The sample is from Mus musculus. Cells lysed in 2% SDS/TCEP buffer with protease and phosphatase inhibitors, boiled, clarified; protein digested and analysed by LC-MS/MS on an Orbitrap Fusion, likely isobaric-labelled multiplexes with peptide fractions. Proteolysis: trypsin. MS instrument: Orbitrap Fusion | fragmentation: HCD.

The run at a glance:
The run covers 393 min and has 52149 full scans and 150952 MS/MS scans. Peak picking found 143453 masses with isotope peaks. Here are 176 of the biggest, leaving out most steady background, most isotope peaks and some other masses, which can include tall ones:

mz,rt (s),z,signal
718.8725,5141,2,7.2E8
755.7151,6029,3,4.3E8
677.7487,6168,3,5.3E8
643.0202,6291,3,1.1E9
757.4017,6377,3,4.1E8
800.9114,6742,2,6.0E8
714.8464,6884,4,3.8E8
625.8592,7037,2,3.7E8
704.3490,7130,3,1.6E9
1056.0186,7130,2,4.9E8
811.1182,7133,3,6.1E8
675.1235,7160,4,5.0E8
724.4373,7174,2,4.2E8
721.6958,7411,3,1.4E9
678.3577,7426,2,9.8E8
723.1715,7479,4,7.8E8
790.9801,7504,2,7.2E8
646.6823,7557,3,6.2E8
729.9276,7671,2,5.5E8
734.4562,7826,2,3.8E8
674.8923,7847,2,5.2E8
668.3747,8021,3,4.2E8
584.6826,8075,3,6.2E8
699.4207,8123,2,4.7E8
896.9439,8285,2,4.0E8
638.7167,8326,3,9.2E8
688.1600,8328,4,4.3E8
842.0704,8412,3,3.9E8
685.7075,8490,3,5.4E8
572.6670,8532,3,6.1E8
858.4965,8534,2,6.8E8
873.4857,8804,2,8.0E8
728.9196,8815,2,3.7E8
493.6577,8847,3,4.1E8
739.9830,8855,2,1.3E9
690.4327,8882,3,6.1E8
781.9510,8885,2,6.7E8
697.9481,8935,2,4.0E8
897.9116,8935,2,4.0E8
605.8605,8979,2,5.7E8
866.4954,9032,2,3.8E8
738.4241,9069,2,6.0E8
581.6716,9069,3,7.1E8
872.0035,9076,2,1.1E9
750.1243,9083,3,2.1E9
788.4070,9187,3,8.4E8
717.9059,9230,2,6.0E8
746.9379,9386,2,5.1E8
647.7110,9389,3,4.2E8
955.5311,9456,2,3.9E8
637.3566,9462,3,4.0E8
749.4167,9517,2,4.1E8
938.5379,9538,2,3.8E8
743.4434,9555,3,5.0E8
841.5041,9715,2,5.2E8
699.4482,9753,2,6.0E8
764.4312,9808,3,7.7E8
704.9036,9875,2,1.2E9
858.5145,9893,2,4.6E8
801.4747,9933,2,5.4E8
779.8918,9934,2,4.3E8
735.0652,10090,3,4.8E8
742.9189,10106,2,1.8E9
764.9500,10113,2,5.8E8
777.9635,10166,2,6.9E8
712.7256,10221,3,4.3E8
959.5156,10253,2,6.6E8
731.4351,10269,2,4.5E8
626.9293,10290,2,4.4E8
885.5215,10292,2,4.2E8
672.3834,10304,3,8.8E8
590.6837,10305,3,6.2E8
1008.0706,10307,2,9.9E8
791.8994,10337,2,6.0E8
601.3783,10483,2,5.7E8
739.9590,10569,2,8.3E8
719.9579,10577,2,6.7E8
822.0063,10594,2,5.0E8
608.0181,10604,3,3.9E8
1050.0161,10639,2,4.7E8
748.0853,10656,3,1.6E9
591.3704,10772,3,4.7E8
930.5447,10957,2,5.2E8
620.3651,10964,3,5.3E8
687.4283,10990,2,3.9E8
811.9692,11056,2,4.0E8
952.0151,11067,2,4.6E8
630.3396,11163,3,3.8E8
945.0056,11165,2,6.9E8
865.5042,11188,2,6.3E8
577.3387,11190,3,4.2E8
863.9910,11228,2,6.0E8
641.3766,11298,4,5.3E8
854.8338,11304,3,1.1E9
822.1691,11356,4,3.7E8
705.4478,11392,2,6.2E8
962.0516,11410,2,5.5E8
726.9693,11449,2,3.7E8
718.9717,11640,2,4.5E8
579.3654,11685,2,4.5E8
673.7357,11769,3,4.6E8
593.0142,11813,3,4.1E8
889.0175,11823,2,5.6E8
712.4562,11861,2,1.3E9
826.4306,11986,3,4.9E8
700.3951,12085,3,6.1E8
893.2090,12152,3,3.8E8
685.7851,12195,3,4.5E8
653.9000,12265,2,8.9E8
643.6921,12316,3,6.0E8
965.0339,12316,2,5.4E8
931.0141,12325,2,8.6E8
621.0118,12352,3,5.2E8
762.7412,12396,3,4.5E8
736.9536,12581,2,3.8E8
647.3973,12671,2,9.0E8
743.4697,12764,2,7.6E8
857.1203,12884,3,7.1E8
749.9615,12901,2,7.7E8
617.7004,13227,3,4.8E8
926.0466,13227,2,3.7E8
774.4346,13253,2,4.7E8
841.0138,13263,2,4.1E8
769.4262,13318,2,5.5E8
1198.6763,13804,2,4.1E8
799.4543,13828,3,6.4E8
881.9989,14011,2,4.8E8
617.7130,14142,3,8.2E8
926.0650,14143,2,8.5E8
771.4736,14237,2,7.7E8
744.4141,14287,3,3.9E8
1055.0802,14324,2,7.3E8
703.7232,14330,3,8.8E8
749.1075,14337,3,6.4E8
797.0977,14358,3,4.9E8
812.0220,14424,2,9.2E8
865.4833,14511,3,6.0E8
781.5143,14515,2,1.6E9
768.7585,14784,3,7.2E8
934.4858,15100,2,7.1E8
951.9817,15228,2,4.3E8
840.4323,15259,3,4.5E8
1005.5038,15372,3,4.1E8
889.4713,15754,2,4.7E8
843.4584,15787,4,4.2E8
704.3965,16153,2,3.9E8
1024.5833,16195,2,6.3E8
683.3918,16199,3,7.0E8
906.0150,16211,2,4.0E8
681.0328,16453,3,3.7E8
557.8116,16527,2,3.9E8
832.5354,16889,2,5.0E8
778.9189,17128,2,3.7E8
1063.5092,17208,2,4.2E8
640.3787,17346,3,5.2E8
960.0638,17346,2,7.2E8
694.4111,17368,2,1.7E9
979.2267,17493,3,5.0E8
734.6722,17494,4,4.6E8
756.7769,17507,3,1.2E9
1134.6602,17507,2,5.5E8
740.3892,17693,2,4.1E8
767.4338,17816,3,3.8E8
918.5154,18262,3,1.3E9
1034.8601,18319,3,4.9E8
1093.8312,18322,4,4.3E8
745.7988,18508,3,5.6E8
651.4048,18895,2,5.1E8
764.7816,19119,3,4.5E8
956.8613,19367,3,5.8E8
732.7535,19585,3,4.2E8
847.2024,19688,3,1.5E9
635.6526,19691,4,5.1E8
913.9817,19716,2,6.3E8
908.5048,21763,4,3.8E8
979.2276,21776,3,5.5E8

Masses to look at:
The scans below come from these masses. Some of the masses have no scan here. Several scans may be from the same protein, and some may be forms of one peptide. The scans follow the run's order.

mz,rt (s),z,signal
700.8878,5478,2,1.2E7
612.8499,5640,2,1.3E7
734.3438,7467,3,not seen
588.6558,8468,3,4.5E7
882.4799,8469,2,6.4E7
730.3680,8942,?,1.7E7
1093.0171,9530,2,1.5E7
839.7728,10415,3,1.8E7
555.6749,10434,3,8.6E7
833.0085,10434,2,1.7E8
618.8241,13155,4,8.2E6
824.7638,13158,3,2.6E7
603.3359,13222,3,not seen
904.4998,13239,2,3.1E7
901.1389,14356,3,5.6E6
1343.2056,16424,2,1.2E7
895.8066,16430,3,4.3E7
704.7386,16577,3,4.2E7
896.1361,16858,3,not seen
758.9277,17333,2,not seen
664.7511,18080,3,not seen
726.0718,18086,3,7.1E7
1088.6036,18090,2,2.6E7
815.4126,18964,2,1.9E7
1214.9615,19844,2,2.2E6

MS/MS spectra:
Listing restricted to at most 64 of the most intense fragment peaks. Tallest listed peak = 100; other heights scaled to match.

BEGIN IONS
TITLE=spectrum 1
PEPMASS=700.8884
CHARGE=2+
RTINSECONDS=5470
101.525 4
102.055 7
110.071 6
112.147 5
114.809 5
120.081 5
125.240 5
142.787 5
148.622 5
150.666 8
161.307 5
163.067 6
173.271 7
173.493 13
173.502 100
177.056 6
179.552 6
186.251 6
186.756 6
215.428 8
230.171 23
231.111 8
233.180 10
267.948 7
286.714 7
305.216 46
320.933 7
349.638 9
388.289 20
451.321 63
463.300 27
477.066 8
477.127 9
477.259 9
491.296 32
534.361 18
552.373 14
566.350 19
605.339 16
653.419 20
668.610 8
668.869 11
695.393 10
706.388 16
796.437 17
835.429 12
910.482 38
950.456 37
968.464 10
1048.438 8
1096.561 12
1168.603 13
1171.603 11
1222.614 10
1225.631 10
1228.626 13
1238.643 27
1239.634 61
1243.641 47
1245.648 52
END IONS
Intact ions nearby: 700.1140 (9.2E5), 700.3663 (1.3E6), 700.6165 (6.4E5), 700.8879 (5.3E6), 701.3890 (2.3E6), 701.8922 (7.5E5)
Fragment matches:
305.216	intact tag
451.321	y1
463.300	a1
491.296	b1
566.350	y2
835.429	b5
910.482	y6
950.456	b6
Putative peptide: (+304.21)-WADSADK(+304.21), about even

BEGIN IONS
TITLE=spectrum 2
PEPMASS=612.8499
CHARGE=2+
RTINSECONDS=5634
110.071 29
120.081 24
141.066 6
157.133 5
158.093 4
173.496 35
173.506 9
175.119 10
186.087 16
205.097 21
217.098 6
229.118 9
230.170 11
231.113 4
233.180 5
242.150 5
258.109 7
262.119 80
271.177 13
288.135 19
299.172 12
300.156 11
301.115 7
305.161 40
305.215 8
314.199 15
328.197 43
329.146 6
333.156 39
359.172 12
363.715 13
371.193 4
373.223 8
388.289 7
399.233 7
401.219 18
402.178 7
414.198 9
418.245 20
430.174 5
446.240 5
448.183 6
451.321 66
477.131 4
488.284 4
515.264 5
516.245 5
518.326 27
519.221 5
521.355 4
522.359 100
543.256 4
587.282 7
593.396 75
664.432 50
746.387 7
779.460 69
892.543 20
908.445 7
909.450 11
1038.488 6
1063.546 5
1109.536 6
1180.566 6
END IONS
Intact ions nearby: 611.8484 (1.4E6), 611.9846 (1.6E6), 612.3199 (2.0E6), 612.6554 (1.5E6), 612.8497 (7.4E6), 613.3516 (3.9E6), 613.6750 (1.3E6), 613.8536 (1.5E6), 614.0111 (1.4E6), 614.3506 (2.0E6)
Fragment matches:
120.081	immonium F
186.087	int GGA
205.097	b2
229.118	int LD
242.150	int GAL
258.109	int DAA
262.119	b3
299.172	int GGAL
300.156	int ALD
305.161	a4
305.215	intact tag
329.146	int DAAA
333.156	b4
371.193	int ALDA
418.245	a5
446.240	b5
451.321	y1
522.359	y2
543.256	b6-H2O
593.396	y3
664.432	y4
779.460	y5
892.543	y6
Putative peptide: FGGALDAAAK(+304.21), almost certain

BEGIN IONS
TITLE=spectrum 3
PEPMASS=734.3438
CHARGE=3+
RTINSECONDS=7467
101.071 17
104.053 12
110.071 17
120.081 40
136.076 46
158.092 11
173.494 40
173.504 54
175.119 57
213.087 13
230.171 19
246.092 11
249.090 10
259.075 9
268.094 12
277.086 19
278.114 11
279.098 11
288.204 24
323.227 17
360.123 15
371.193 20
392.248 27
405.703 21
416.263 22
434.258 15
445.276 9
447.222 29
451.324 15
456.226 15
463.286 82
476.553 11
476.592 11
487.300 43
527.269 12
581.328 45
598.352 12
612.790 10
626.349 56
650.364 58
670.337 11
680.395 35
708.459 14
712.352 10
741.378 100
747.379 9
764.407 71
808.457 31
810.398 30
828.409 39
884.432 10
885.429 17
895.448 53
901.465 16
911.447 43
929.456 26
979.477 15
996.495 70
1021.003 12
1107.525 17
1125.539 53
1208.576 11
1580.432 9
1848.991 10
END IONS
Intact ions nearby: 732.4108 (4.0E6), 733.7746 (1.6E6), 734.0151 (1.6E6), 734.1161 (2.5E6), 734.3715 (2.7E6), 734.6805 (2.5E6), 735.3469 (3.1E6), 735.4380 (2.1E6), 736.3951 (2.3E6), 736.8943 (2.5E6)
Fragment matches:
101.071	immonium Q
104.053	immonium M
136.076	immonium Y
158.092	y1-NH3
175.119	y1
246.092	int MN
249.090	int TM(+15.99)
259.075	int M(+15.99)E-H2O
277.086	int M(+15.99)E
278.114	int NY
279.098	int YD
288.204	y2
392.248	b1
416.263	y3
445.276	b2-H2O
463.286	b2
487.300	y4
598.352	a3
626.349	b3
650.364	y5
741.378	b4
747.379	y6-NH3
764.407	y6
810.398	b5-H2O
828.409	b5
895.448	y7
901.465	a6
911.447	b6-H2O
929.456	b6
979.477	y8-NH3
996.495	y8
1107.525	y9-H2O
1125.539	y9
1208.576	y10-CH4SO
Putative peptide: (+304.21)-SAYDSTM(+15.99)ETMNYAQIR, almost certain

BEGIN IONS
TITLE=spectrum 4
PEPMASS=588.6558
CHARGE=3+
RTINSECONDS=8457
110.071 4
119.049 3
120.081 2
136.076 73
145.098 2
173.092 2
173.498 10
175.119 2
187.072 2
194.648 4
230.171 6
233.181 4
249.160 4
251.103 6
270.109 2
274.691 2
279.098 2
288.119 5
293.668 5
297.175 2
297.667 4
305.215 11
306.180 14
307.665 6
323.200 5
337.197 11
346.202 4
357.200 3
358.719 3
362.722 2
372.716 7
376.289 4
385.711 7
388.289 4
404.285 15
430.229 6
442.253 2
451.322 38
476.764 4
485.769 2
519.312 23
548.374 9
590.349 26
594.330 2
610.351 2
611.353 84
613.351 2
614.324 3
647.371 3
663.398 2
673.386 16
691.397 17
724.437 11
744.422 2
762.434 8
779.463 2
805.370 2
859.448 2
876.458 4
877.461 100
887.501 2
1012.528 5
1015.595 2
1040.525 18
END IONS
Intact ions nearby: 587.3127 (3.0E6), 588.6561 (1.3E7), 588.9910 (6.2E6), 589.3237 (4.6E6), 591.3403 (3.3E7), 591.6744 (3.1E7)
Fragment matches:
136.076	immonium Y
145.098	int AT-CO
173.092	int AT
187.072	int DA
251.103	int DY-CO
270.109	int DAT-H2O
279.098	int DY
288.119	int DAT
297.667	y2-NH3(2+)
305.215	intact tag
306.180	y2(2+)
362.722	y3(2+)
376.289	a1
404.285	b1
451.322	y1
519.312	b2
590.349	b3
594.330	y2-NH3
611.353	y2
614.324	y8-H2O(2+)
663.398	a4
673.386	b4-H2O
691.397	b4
724.437	y3
744.422	b5-H2O
762.434	b5
859.448	b6-H2O
877.461	b6
887.501	y4
1012.528	a7
1040.525	b7
Putative peptide: (+304.21)-VDATADYIC(+57.02)K(+304.21), almost certain

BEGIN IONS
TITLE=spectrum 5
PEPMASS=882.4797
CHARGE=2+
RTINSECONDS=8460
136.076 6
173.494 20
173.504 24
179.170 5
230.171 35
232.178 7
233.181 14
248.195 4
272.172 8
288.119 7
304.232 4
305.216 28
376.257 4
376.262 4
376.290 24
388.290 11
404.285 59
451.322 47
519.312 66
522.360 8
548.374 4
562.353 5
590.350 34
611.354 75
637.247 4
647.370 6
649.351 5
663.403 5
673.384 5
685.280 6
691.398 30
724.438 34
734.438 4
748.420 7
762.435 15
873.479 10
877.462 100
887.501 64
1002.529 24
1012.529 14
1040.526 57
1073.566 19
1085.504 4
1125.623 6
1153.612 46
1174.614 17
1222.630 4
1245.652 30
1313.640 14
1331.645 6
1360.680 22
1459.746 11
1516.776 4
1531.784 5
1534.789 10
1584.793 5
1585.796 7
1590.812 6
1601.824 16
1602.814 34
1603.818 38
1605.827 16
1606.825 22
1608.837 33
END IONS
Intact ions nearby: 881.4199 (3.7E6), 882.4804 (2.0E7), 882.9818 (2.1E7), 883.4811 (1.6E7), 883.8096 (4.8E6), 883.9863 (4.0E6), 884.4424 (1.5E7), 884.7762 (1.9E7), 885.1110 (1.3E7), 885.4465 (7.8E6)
Same neutral mass as scan 4, at another charge and at about the same time. Recurring here: scan 4's b4, b5, b6, b7, y1, y2, y3 and y4.
Fragment matches:
136.076	immonium Y
288.119	int DAT
305.216	intact tag
376.290	a1
404.285	b1
451.322	y1
519.312	b2
562.353	a3
590.350	b3
611.354	y2
663.403	a4
673.384	b4-H2O
691.398	b4
724.438	y3
734.438	a5
762.435	b5
873.479	p-H2O(2+)
877.462	b6
887.501	y4
1002.529	y5
1012.529	a7
1040.526	b7
1073.566	y6
1125.623	a8
1153.612	b8
1174.614	y7
1245.652	y8
1313.640	b9
1360.680	y9
Putative peptide: (+304.21)-VDATADYIC(+57.02)K(+304.21), almost certain

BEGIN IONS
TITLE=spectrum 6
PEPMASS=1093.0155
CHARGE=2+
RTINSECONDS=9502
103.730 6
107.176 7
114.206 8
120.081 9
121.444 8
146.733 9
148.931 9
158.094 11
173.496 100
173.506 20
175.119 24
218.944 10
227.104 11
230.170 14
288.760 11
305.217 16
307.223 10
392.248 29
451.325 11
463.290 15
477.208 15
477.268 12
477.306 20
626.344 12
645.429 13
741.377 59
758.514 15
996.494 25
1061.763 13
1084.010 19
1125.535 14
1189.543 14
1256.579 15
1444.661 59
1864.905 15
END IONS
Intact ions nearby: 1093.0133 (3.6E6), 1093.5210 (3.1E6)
Compared with scan 3, the neutral mass is about 15.99 Da lighter. Shared peaks include that scan's b1, b2, b3, b4, y1, y8 and y9.
Fragment matches:
158.094	y1-NH3
175.119	y1
305.217	intact tag
392.248	b1
463.290	b2
477.208	int NYAQ
626.344	b3
741.377	b4
996.494	y8
1084.010	p-H2O(2+)
1125.535	y9
1189.543	b8
1256.579	y10
1444.661	y12
Putative peptide: (+304.21)-SAYDSTMETMNYAQIR, almost certain

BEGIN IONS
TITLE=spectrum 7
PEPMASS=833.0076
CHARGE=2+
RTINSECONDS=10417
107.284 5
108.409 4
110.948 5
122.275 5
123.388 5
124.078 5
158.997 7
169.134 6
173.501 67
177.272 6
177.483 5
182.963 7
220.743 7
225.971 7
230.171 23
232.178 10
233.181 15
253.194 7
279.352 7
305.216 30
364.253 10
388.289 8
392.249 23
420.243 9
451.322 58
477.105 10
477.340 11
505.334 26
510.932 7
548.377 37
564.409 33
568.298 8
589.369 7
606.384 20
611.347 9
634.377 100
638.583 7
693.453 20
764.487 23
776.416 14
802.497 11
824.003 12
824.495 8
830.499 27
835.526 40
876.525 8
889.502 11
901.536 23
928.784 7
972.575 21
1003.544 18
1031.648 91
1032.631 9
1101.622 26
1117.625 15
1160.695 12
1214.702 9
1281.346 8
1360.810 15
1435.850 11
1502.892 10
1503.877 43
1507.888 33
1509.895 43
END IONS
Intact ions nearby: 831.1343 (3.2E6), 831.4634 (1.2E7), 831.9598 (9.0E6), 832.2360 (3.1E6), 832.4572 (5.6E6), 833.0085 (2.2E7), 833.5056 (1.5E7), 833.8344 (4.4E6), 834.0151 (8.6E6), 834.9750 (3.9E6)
Fragment matches:
305.216	intact tag
392.249	a1
420.243	b1
451.322	y1
564.409	y2
693.453	y3
764.487	y4
824.003	p-H2O(2+)
824.495	p-NH3(2+)
901.536	b6
972.575	b7
1101.622	b8
1214.702	b9
Putative peptide: (+304.21)-DVSVPVAEIK(+304.21), almost certain

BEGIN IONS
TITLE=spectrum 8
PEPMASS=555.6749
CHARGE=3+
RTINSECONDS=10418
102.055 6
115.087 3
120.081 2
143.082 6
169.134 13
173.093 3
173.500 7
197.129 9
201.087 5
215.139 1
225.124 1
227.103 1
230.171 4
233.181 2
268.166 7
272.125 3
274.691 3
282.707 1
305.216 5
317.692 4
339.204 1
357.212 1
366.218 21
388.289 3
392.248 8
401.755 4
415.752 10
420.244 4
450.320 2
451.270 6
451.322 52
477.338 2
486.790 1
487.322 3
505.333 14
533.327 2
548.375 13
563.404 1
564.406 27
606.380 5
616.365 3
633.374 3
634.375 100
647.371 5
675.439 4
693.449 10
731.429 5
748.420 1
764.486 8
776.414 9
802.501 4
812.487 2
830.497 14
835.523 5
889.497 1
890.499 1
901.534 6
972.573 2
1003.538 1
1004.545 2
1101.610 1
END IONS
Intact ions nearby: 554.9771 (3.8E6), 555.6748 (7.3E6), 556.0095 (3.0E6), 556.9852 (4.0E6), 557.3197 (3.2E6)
The same neutral mass as scan 7, in a different charge state and at about the same time. The peaks in common include that scan's b1, b6, b7, b8, y1, y2, y3 and y4.
Fragment matches:
102.055	immonium E
268.166	int PVA
282.707	y2(2+)
305.216	intact tag
392.248	a1
420.244	b1
451.322	y1
564.406	y2
675.439	y3-H2O
693.449	y3
764.486	y4
901.534	b6
972.573	b7
1101.610	b8
Putative peptide: (+304.21)-DVSVPVAEIK(+304.21), almost certain
Likely also present: (+304.21)-DINELNLPK(+304.21) [z=3] - b2 533.327, y2 548.375, b3 647.371, b4 776.414, b5 889.497, b6 1003.538

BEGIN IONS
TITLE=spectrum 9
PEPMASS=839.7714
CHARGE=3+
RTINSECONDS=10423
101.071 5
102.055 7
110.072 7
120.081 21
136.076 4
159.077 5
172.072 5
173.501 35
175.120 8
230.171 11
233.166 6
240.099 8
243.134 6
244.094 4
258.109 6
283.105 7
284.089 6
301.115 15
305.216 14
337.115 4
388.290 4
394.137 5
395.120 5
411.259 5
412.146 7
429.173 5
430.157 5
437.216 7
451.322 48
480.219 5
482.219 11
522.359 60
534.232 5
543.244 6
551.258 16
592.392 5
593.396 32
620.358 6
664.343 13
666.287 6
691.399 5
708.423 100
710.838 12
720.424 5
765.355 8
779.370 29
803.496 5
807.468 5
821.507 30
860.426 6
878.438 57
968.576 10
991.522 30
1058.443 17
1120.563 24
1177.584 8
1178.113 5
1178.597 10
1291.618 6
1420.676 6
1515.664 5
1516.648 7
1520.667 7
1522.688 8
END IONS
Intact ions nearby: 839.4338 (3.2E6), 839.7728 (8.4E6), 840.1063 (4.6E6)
Fragment matches:
101.071	immonium Q
102.055	immonium E
110.072	immonium H
120.081	immonium F
244.094	int EGG
305.216	intact tag
437.216	b4
451.322	y1
480.219	int HNID
534.232	b5-NH3
551.258	b5
664.343	b6
779.370	b7
860.426	b8-H2O
878.438	b8
991.522	b9
1120.563	b10
1177.584	b11
1178.597	b11 13C
Putative peptide: LGEHNIDVLEGGEQFIDAEK(+304.21), highly likely

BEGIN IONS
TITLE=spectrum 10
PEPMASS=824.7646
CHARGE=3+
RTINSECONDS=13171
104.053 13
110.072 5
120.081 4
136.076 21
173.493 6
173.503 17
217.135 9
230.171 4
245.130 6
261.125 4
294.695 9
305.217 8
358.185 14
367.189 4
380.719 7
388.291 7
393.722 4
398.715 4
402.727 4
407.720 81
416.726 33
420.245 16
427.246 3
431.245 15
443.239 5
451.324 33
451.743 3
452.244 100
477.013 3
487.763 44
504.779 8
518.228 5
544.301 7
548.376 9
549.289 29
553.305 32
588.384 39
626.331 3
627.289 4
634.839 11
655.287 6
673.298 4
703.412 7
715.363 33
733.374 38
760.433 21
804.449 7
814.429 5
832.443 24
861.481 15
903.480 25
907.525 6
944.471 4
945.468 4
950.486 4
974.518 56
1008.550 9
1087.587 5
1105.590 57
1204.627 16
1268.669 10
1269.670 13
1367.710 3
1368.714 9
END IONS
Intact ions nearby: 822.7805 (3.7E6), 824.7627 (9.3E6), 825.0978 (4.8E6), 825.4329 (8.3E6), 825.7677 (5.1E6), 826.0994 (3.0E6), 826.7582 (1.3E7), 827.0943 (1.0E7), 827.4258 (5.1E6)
Fragment matches:
104.053	immonium M
110.072	immonium H
120.081	immonium F
136.076	immonium Y
217.135	int PF-CO
245.130	int PF
261.125	int YP
294.695	y2(2+)
305.217	intact tag
380.719	y4(2+)
420.245	b1
431.245	y5(2+)
451.324	y1
504.779	y6(2+)
518.228	int PFTGD
544.301	y7-H2O(2+)
549.289	b2
553.305	y7(2+)
588.384	y2
626.331	y8-NH3(2+)
634.839	y8(2+)
655.287	int PFTGDH
703.412	y3
715.363	b4-H2O
733.374	b4
760.433	y4
804.449	a5
814.429	b5-H2O
832.443	b5
861.481	y5
903.480	b6
974.518	b7
1008.550	y6
1087.587	y7-H2O
1204.627	b9
1268.669	y8
1269.670	y8 13C
Putative peptide: (+304.21)-DEPSVAAMVYPFTGDHK(+304.21), almost certain

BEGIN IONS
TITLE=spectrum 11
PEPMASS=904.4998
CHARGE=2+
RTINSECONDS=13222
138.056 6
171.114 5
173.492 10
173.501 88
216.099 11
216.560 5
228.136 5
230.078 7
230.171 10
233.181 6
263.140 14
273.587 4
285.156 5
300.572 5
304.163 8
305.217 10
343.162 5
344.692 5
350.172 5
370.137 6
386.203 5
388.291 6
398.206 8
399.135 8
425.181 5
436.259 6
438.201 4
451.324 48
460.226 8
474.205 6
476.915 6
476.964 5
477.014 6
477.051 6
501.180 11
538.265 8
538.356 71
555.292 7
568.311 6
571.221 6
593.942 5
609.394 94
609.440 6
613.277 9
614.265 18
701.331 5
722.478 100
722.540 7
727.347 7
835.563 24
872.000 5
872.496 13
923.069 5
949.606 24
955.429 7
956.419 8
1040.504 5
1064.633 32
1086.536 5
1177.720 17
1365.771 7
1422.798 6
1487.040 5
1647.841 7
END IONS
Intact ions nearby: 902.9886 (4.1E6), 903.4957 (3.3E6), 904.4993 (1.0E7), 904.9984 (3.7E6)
Fragment matches:
171.114	b2
216.099	int NT
228.136	int NI
230.078	int DN
285.156	b3
305.217	intact tag
343.162	int LDN
386.203	b4
451.324	y1
474.205	int MLDN
538.356	y2
609.394	y3
613.277	b7-H2O
614.265	b7-NH3
722.478	y4
727.347	b8-NH3
835.563	y5
949.606	y6
955.429	b10-H2O
956.419	b10-NH3
1064.633	y7
1086.536	b11
1177.720	y8
1365.771	y10
1422.798	y11
Putative peptide: IGNTGGMLDNILASK(+304.21), almost certain

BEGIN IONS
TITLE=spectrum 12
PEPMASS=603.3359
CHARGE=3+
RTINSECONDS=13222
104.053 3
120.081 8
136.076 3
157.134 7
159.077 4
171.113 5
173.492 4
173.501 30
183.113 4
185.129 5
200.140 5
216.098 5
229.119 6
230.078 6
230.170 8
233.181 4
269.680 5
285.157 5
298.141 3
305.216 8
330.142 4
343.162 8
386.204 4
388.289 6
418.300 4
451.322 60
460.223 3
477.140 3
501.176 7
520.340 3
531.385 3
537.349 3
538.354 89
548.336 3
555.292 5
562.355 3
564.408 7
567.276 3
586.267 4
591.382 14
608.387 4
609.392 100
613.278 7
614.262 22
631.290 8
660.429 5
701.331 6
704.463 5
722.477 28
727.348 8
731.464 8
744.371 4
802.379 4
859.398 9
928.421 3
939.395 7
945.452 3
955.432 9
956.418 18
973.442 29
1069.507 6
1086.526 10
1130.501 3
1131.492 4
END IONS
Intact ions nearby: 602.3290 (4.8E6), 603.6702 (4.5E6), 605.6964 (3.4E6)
The same neutral mass as scan 11, at another charge and at about the same time. Recurring here: scan 11's b2, b3, b4, b11, y1, y2, y3 and y4.
Fragment matches:
104.053	immonium M
157.134	int LA-CO
159.077	int TG
171.113	b2
185.129	int LA
216.098	int NT
229.119	int LD
230.078	int DN
269.680	y2(2+)
285.157	b3
305.216	intact tag
330.142	int GNTG
343.162	int LDN
386.204	b4
451.322	y1
520.340	y2-H2O
538.354	y2
591.382	y3-H2O
609.392	y3
613.278	b7-H2O
614.262	b7-NH3
631.290	b7
704.463	y4-H2O
722.477	y4
727.348	b8-NH3
744.371	b8
859.398	b9
945.452	a10
955.432	b10-H2O
956.418	b10-NH3
973.442	b10
1069.507	b11-NH3
1086.526	b11
Putative peptide: IGNTGGMLDNILASK(+304.21), almost certain

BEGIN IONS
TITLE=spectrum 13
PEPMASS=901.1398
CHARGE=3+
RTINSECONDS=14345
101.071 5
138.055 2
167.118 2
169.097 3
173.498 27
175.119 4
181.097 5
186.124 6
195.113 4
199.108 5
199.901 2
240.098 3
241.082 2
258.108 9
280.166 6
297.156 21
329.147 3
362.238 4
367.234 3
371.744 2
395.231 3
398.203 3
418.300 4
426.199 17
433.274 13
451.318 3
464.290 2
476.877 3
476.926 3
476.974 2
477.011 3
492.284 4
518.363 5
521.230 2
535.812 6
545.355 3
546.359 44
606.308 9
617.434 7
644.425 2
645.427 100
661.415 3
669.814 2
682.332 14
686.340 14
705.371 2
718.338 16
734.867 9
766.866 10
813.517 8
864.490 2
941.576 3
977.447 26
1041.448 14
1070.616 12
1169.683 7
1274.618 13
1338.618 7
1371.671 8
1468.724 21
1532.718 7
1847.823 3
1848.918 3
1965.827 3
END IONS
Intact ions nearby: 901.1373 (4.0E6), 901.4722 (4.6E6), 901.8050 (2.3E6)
Fragment matches:
101.071	immonium Q
167.118	int PP-CO
169.097	int PA
175.119	y1
181.097	int PT-H2O
195.113	int PP
199.108	int PT
240.098	int QE-H2O
258.108	int QE
297.156	int PAQ
329.147	int AQE
362.238	b1
395.231	int PPTV
426.199	int PAQE
433.274	b2
492.284	int PPPTV
518.363	a3
521.230	y8(2+)
546.359	b3
617.434	a4
645.427	b4
669.814	y11(2+)
682.332	y5
686.340	y12-CH4SO(2+)
718.338	y12(2+)
734.867	y13-CH4SO(2+)
766.866	y13(2+)
813.517	b6
941.576	b7
977.447	y8-CH4SO
1041.448	y8
1070.616	b8
1169.683	b9
1274.618	y11-CH4SO
1338.618	y11
1371.671	y12-CH4SO
1468.724	y13-CH4SO
1532.718	y13
Putative peptide: (+304.21)-GAIVPAQEVPPPTVPM(+15.99)DYSWAR, almost certain

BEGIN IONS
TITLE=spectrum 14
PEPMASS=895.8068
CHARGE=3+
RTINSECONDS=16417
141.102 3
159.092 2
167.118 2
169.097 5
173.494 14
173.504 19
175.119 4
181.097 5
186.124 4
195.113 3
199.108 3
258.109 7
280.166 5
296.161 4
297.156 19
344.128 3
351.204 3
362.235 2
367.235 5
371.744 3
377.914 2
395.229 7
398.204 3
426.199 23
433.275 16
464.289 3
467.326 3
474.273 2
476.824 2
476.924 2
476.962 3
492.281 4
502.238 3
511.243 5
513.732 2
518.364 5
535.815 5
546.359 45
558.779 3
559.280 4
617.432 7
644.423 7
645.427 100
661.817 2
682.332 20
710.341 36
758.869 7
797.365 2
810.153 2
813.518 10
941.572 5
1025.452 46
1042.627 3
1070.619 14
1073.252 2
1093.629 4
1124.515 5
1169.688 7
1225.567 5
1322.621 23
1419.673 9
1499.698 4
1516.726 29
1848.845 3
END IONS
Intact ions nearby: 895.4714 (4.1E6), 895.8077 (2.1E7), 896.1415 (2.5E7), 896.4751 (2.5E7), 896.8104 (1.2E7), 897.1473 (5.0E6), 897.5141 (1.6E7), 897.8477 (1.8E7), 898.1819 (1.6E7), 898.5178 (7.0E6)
Relative to scan 13, the neutral mass is about 16.00 Da lighter. Recurring here: scan 13's b3, b4, b6, b7, b8, b9, y1 and y5. Shifted by that mass, divided by the ion's charge: scan 13's y8 to 1025.452, y11 to 1322.621, y11(2+) to 661.817, y12(2+) to 710.341, y13 to 1516.726.
Fragment matches:
141.102	int PA-CO
159.092	immonium W
167.118	int PP-CO
169.097	int PA
175.119	y1
181.097	int PT-H2O
195.113	int PP
199.108	int PT
258.109	int QE
296.161	int PPT
297.156	int PAQ
344.128	int PMD
362.235	b1
395.229	int PPTV
426.199	int PAQE
433.275	b2
492.281	int PPPTV
502.238	y4-NH3
518.364	a3
546.359	b3
617.432	a4
645.427	b4
661.817	y11(2+)
682.332	y5
710.341	y12(2+)
758.869	y13(2+)
797.365	y6
813.518	b6
941.572	b7
1025.452	y8
1042.627	a8
1070.619	b8
1124.515	y9
1169.688	b9
1225.567	y10
1322.621	y11
1419.673	y12
1499.698	y13-NH3
1516.726	y13
Putative peptide: (+304.21)-GAIVPAQEVPPPTVPMDYSWAR, almost certain

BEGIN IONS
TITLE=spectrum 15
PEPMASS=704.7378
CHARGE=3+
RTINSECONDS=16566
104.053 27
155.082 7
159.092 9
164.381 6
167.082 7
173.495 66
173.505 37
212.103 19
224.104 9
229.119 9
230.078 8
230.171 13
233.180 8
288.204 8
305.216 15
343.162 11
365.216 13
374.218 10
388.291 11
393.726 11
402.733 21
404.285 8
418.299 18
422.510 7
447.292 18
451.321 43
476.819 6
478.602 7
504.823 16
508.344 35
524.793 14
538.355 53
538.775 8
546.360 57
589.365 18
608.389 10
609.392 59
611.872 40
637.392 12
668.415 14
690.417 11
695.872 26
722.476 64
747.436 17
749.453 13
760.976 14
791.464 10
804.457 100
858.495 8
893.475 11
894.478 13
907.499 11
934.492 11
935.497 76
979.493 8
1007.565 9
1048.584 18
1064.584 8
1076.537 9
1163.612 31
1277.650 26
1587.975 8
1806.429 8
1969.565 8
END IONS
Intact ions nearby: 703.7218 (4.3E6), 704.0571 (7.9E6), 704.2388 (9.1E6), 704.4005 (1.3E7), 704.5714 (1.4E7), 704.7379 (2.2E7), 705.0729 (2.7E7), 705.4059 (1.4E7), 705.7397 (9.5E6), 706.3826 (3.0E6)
Against scan 12, the neutral mass is about 304.21 Da heavier. Recurring here: that scan's y1, y2, y3 and y4. Shifted by that mass: scan 12's b3 to 589.365, b4 to 690.417, b7 to 935.497, b8 to 1048.584, b9 to 1163.612.
Fragment matches:
104.053	immonium M
229.119	int LD
230.078	int DN
305.216	intact tag
343.162	int LDN
418.299	b1
451.321	y1
538.355	y2
589.365	b3
609.392	y3
690.417	b4
722.476	y4
747.436	b5
804.457	b6
907.499	a7
935.497	b7
1048.584	b8
1163.612	b9
1277.650	b10
Putative peptide: (+304.21)-IGNTGGMLDNILASK(+304.21), almost certain

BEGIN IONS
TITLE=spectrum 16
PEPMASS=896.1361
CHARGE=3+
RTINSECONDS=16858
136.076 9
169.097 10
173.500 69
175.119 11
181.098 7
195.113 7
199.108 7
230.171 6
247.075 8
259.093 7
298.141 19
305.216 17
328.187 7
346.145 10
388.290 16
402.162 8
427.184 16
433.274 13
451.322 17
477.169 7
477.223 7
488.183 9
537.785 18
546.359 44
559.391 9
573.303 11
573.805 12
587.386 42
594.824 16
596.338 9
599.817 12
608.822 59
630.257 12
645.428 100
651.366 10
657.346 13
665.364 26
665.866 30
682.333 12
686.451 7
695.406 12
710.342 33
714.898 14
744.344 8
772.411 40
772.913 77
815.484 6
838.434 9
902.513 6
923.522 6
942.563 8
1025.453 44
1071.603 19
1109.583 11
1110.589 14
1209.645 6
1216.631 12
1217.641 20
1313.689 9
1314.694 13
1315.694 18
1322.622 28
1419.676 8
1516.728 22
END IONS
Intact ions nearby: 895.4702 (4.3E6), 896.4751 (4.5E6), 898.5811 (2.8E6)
Relative to scan 14, this peptide measures about 0.99 Da heavier. Shared peaks include that scan's b4, y1, y5, y8, y11, y12, y12(2+) and y13. Shifted by that mass: that scan's b7 to 942.563, b8 to 1071.603.
Fragment matches:
136.076	immonium Y
175.119	y1
298.141	int PAQ(+0.98)
305.216	intact tag
427.184	int PAQ(+0.98)E
433.274	b2
546.359	b3
645.428	b4
682.333	y5
710.342	y12(2+)
942.563	b7
1025.453	y8
1071.603	b8
1322.622	y11
1419.676	y12
1516.728	y13
Putative peptide: (+304.21)-GAIVPAQ(+0.98)EVPPPTVPMDYSWAR, highly likely

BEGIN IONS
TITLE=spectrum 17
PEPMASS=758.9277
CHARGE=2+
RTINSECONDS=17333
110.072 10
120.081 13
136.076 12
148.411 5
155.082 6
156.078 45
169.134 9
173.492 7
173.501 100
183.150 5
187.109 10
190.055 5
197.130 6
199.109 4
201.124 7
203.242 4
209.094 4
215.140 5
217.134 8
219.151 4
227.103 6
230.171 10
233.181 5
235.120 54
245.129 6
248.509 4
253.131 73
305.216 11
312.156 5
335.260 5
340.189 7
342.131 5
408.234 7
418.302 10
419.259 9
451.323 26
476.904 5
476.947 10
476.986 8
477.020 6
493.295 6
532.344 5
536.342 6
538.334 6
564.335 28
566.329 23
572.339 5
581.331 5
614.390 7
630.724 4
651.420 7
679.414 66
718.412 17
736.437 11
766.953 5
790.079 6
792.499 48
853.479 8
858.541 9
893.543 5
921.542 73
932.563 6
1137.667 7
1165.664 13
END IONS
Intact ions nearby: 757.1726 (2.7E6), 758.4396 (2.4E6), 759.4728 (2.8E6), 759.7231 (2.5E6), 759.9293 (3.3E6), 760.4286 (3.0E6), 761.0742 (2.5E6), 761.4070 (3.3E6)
Fragment matches:
110.072	immonium H
120.081	immonium F
156.078	y1
169.134	int VP-CO
197.130	int VP
199.109	int EP-CO
209.094	int EP-H2O
217.134	int PF-CO
227.103	int EP
235.120	y2-H2O
245.129	int PF
253.131	y2
305.216	intact tag
340.189	int IEP
419.259	b1
538.334	a2
566.329	b2
651.420	a3
679.414	b3
792.499	b4
893.543	a5
921.542	b5
1137.667	a7
1165.664	b7
Putative peptide: (+304.21)-NFLIEPFVPH, almost certain

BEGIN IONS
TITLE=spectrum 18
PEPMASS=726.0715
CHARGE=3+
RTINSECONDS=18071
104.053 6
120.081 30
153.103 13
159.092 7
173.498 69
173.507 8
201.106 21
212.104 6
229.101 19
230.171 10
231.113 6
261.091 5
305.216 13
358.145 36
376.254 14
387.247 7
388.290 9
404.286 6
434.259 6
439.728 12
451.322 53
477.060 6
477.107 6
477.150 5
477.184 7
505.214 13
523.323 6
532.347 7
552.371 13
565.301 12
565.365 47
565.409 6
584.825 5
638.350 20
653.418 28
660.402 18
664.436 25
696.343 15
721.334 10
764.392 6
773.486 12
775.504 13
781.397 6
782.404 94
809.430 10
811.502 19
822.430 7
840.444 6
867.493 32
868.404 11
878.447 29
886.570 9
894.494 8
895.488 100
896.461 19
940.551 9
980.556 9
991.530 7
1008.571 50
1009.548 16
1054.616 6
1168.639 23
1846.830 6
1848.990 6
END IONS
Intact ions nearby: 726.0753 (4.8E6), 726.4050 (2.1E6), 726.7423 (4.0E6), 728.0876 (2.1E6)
Fragment matches:
104.053	immonium M
120.081	immonium F
201.106	int PM-CO
229.101	int PM
261.091	int ME
305.216	intact tag
358.145	int PME
376.254	b1
451.322	y1
505.214	int PMEF
523.323	b2
565.365	y2
584.825	y7(2+)
638.350	b3
664.436	y3
764.392	b5-H2O
782.404	b5
811.502	y4
867.493	a6
895.488	b6
940.551	y5
1008.571	b7
1168.639	y7
Putative peptide: (+304.21)-AFDSGIIPMEFVNK(+304.21), almost certain

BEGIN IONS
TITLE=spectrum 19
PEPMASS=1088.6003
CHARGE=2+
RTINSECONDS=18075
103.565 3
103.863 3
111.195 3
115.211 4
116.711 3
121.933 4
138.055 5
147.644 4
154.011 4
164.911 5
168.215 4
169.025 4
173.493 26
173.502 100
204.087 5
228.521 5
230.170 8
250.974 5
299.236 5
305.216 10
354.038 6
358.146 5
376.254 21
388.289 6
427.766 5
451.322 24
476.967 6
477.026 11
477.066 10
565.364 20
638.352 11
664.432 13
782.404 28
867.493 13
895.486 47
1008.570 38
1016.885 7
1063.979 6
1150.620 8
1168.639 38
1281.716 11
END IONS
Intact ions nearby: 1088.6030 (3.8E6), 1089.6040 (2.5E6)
Same neutral mass as scan 18, at another charge and at about the same time. Shared peaks include scan 18's b3, b5, b6, b7, y1, y2, y3 and y7.
Fragment matches:
305.216	intact tag
358.146	int PME
376.254	b1
451.322	y1
565.364	y2
638.352	b3
664.432	y3
782.404	b5
867.493	a6
895.486	b6
1008.570	b7
1150.620	y7-H2O
1168.639	y7
1281.716	y8
Putative peptide: (+304.21)-AFDSGIIPMEFVNK(+304.21), almost certain

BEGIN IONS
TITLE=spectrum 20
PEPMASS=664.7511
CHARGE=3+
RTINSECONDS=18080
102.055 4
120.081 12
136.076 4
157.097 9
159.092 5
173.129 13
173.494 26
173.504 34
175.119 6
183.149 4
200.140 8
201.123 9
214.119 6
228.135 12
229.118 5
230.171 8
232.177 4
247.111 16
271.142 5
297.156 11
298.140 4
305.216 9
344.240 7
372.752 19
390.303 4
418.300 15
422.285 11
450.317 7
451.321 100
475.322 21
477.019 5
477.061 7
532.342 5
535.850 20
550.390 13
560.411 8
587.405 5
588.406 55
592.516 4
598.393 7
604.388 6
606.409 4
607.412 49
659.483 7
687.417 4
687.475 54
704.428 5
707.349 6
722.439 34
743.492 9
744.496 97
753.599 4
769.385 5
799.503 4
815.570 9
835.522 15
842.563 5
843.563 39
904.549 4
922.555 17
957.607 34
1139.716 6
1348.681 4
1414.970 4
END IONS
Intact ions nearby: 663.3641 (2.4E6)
Fragment matches:
157.097	int VG
173.129	int LS-CO
200.140	int NL-CO
201.123	int LS
214.119	int VN
228.135	int NL
229.118	int LD
271.142	int GVN
305.216	intact tag
390.303	a1
418.300	b1
451.321	y1
475.322	b2
550.390	y2
560.411	a3
588.406	b3
607.412	y3
659.483	a4
687.475	b4
704.428	y4-H2O
722.439	y4
744.496	b5
815.570	a6
835.522	y5
843.563	b6
904.549	y6-H2O
922.555	y6
957.607	b7
1139.716	b9-H2O
Putative peptide: (+304.21)-LGLVGVNLSLDGVK(+304.21), almost certain

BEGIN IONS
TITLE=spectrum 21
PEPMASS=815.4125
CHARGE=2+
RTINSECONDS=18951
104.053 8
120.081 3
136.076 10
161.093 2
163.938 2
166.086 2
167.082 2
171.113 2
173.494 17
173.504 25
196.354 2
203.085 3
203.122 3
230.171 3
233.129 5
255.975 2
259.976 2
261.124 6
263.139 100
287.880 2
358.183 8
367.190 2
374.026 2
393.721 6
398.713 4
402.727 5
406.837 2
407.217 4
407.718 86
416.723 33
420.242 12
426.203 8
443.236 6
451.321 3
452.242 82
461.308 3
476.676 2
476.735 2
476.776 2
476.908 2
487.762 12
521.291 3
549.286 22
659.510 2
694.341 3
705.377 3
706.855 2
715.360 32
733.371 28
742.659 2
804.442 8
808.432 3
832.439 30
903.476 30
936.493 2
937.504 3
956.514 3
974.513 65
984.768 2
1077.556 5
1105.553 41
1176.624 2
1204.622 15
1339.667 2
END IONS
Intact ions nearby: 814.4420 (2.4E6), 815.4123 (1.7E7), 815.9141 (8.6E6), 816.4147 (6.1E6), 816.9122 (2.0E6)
Compared with scan 10, the neutral mass is about 842.46 Da lighter. The peaks in common include that scan's b1, b2, b4, b5, b6, b7 and b9. Shifted by that mass: that scan's y6 to 166.086 (y1 here), y8 to 426.203 (y3 here).
Fragment matches:
104.053	immonium M
120.081	immonium F
136.076	immonium Y
166.086	y1
171.113	int VA
203.085	int AM
233.129	int YP-CO
261.124	int YP
263.139	y2
420.242	b1
426.203	y3
521.291	a2
549.286	b2
705.377	a4
715.360	b4-H2O
733.371	b4
804.442	a5
832.439	b5
903.476	b6
974.513	b7
1077.556	a8
1105.553	b8
1176.624	a9
1204.622	b9
Putative peptide: (+304.21)-DEPSVAAMVYPF, almost certain

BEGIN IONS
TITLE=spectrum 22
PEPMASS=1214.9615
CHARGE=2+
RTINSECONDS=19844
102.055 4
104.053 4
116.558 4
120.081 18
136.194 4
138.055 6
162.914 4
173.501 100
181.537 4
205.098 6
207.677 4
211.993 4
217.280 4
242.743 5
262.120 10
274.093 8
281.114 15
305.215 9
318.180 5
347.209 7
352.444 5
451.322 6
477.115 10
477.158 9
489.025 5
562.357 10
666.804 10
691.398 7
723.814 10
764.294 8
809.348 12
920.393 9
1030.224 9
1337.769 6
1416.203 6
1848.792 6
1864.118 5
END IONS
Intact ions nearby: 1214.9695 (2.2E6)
Fragment matches: none
Putative peptide: unknown

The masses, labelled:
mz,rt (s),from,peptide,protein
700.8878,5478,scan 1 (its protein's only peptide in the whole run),(+304.21)-WADSADK(+304.21) (uncertain),"Mpzl2, if the peptide is right (rests on one peptide)"
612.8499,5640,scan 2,FGGALDAAAK(+304.21),Acly
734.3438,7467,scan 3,(+304.21)-SAYDSTM(+15.99)ETMNYAQIR,Acly
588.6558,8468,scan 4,(+304.21)-VDATADYIC(+57.02)K(+304.21),Acly
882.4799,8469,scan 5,(+304.21)-VDATADYIC(+57.02)K(+304.21),Acly
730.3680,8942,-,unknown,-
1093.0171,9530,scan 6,(+304.21)-SAYDSTMETMNYAQIR,Acly
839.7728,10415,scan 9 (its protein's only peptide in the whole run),LGEHNIDVLEGGEQFIDAEK(+304.21),RIKEN cDNA 1810009J06 gene (Q9CPN7) (rests on one peptide)
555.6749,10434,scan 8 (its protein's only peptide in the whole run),(+304.21)-DVSVPVAEIK(+304.21),Pacs1 (rests on one peptide)
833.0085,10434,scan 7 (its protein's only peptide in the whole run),(+304.21)-DVSVPVAEIK(+304.21),Pacs1 (rests on one peptide)
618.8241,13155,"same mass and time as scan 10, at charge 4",(+304.21)-DEPSVAAMVYPFTGDHK(+304.21),Acly
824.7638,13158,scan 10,(+304.21)-DEPSVAAMVYPFTGDHK(+304.21),Acly
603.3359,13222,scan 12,IGNTGGMLDNILASK(+304.21),Acly
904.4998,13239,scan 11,IGNTGGMLDNILASK(+304.21),Acly
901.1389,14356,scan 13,(+304.21)-GAIVPAQEVPPPTVPM(+15.99)DYSWAR,Acly
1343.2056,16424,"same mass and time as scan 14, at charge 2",(+304.21)-GAIVPAQEVPPPTVPMDYSWAR,Acly
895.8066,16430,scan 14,(+304.21)-GAIVPAQEVPPPTVPMDYSWAR,Acly
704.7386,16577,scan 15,(+304.21)-IGNTGGMLDNILASK(+304.21),Acly
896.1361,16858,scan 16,(+304.21)-GAIVPAQ(+0.98)EVPPPTVPMDYSWAR,Acly
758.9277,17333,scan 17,(+304.21)-NFLIEPFVPH,Acly
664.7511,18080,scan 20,(+304.21)-LGLVGVNLSLDGVK(+304.21),Acly
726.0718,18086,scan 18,(+304.21)-AFDSGIIPMEFVNK(+304.21),Acly
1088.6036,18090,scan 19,(+304.21)-AFDSGIIPMEFVNK(+304.21),Acly
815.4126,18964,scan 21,(+304.21)-DEPSVAAMVYPF,Acly
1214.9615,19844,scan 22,unknown,-

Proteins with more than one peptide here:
- Scans 2, 3, 4, 5, 6, 10, 11, 12, 13, 14, 15, 16, 17, 18, 19, 20 and 21: 10 peptides of ATP-citrate synthase (Acly, Q91V92). These scans cover residues 69-82, 104-113, 221-230, 512-528, 567-582, 626-640, 798-819, 925-934 and 939-952 of its 1091 residues.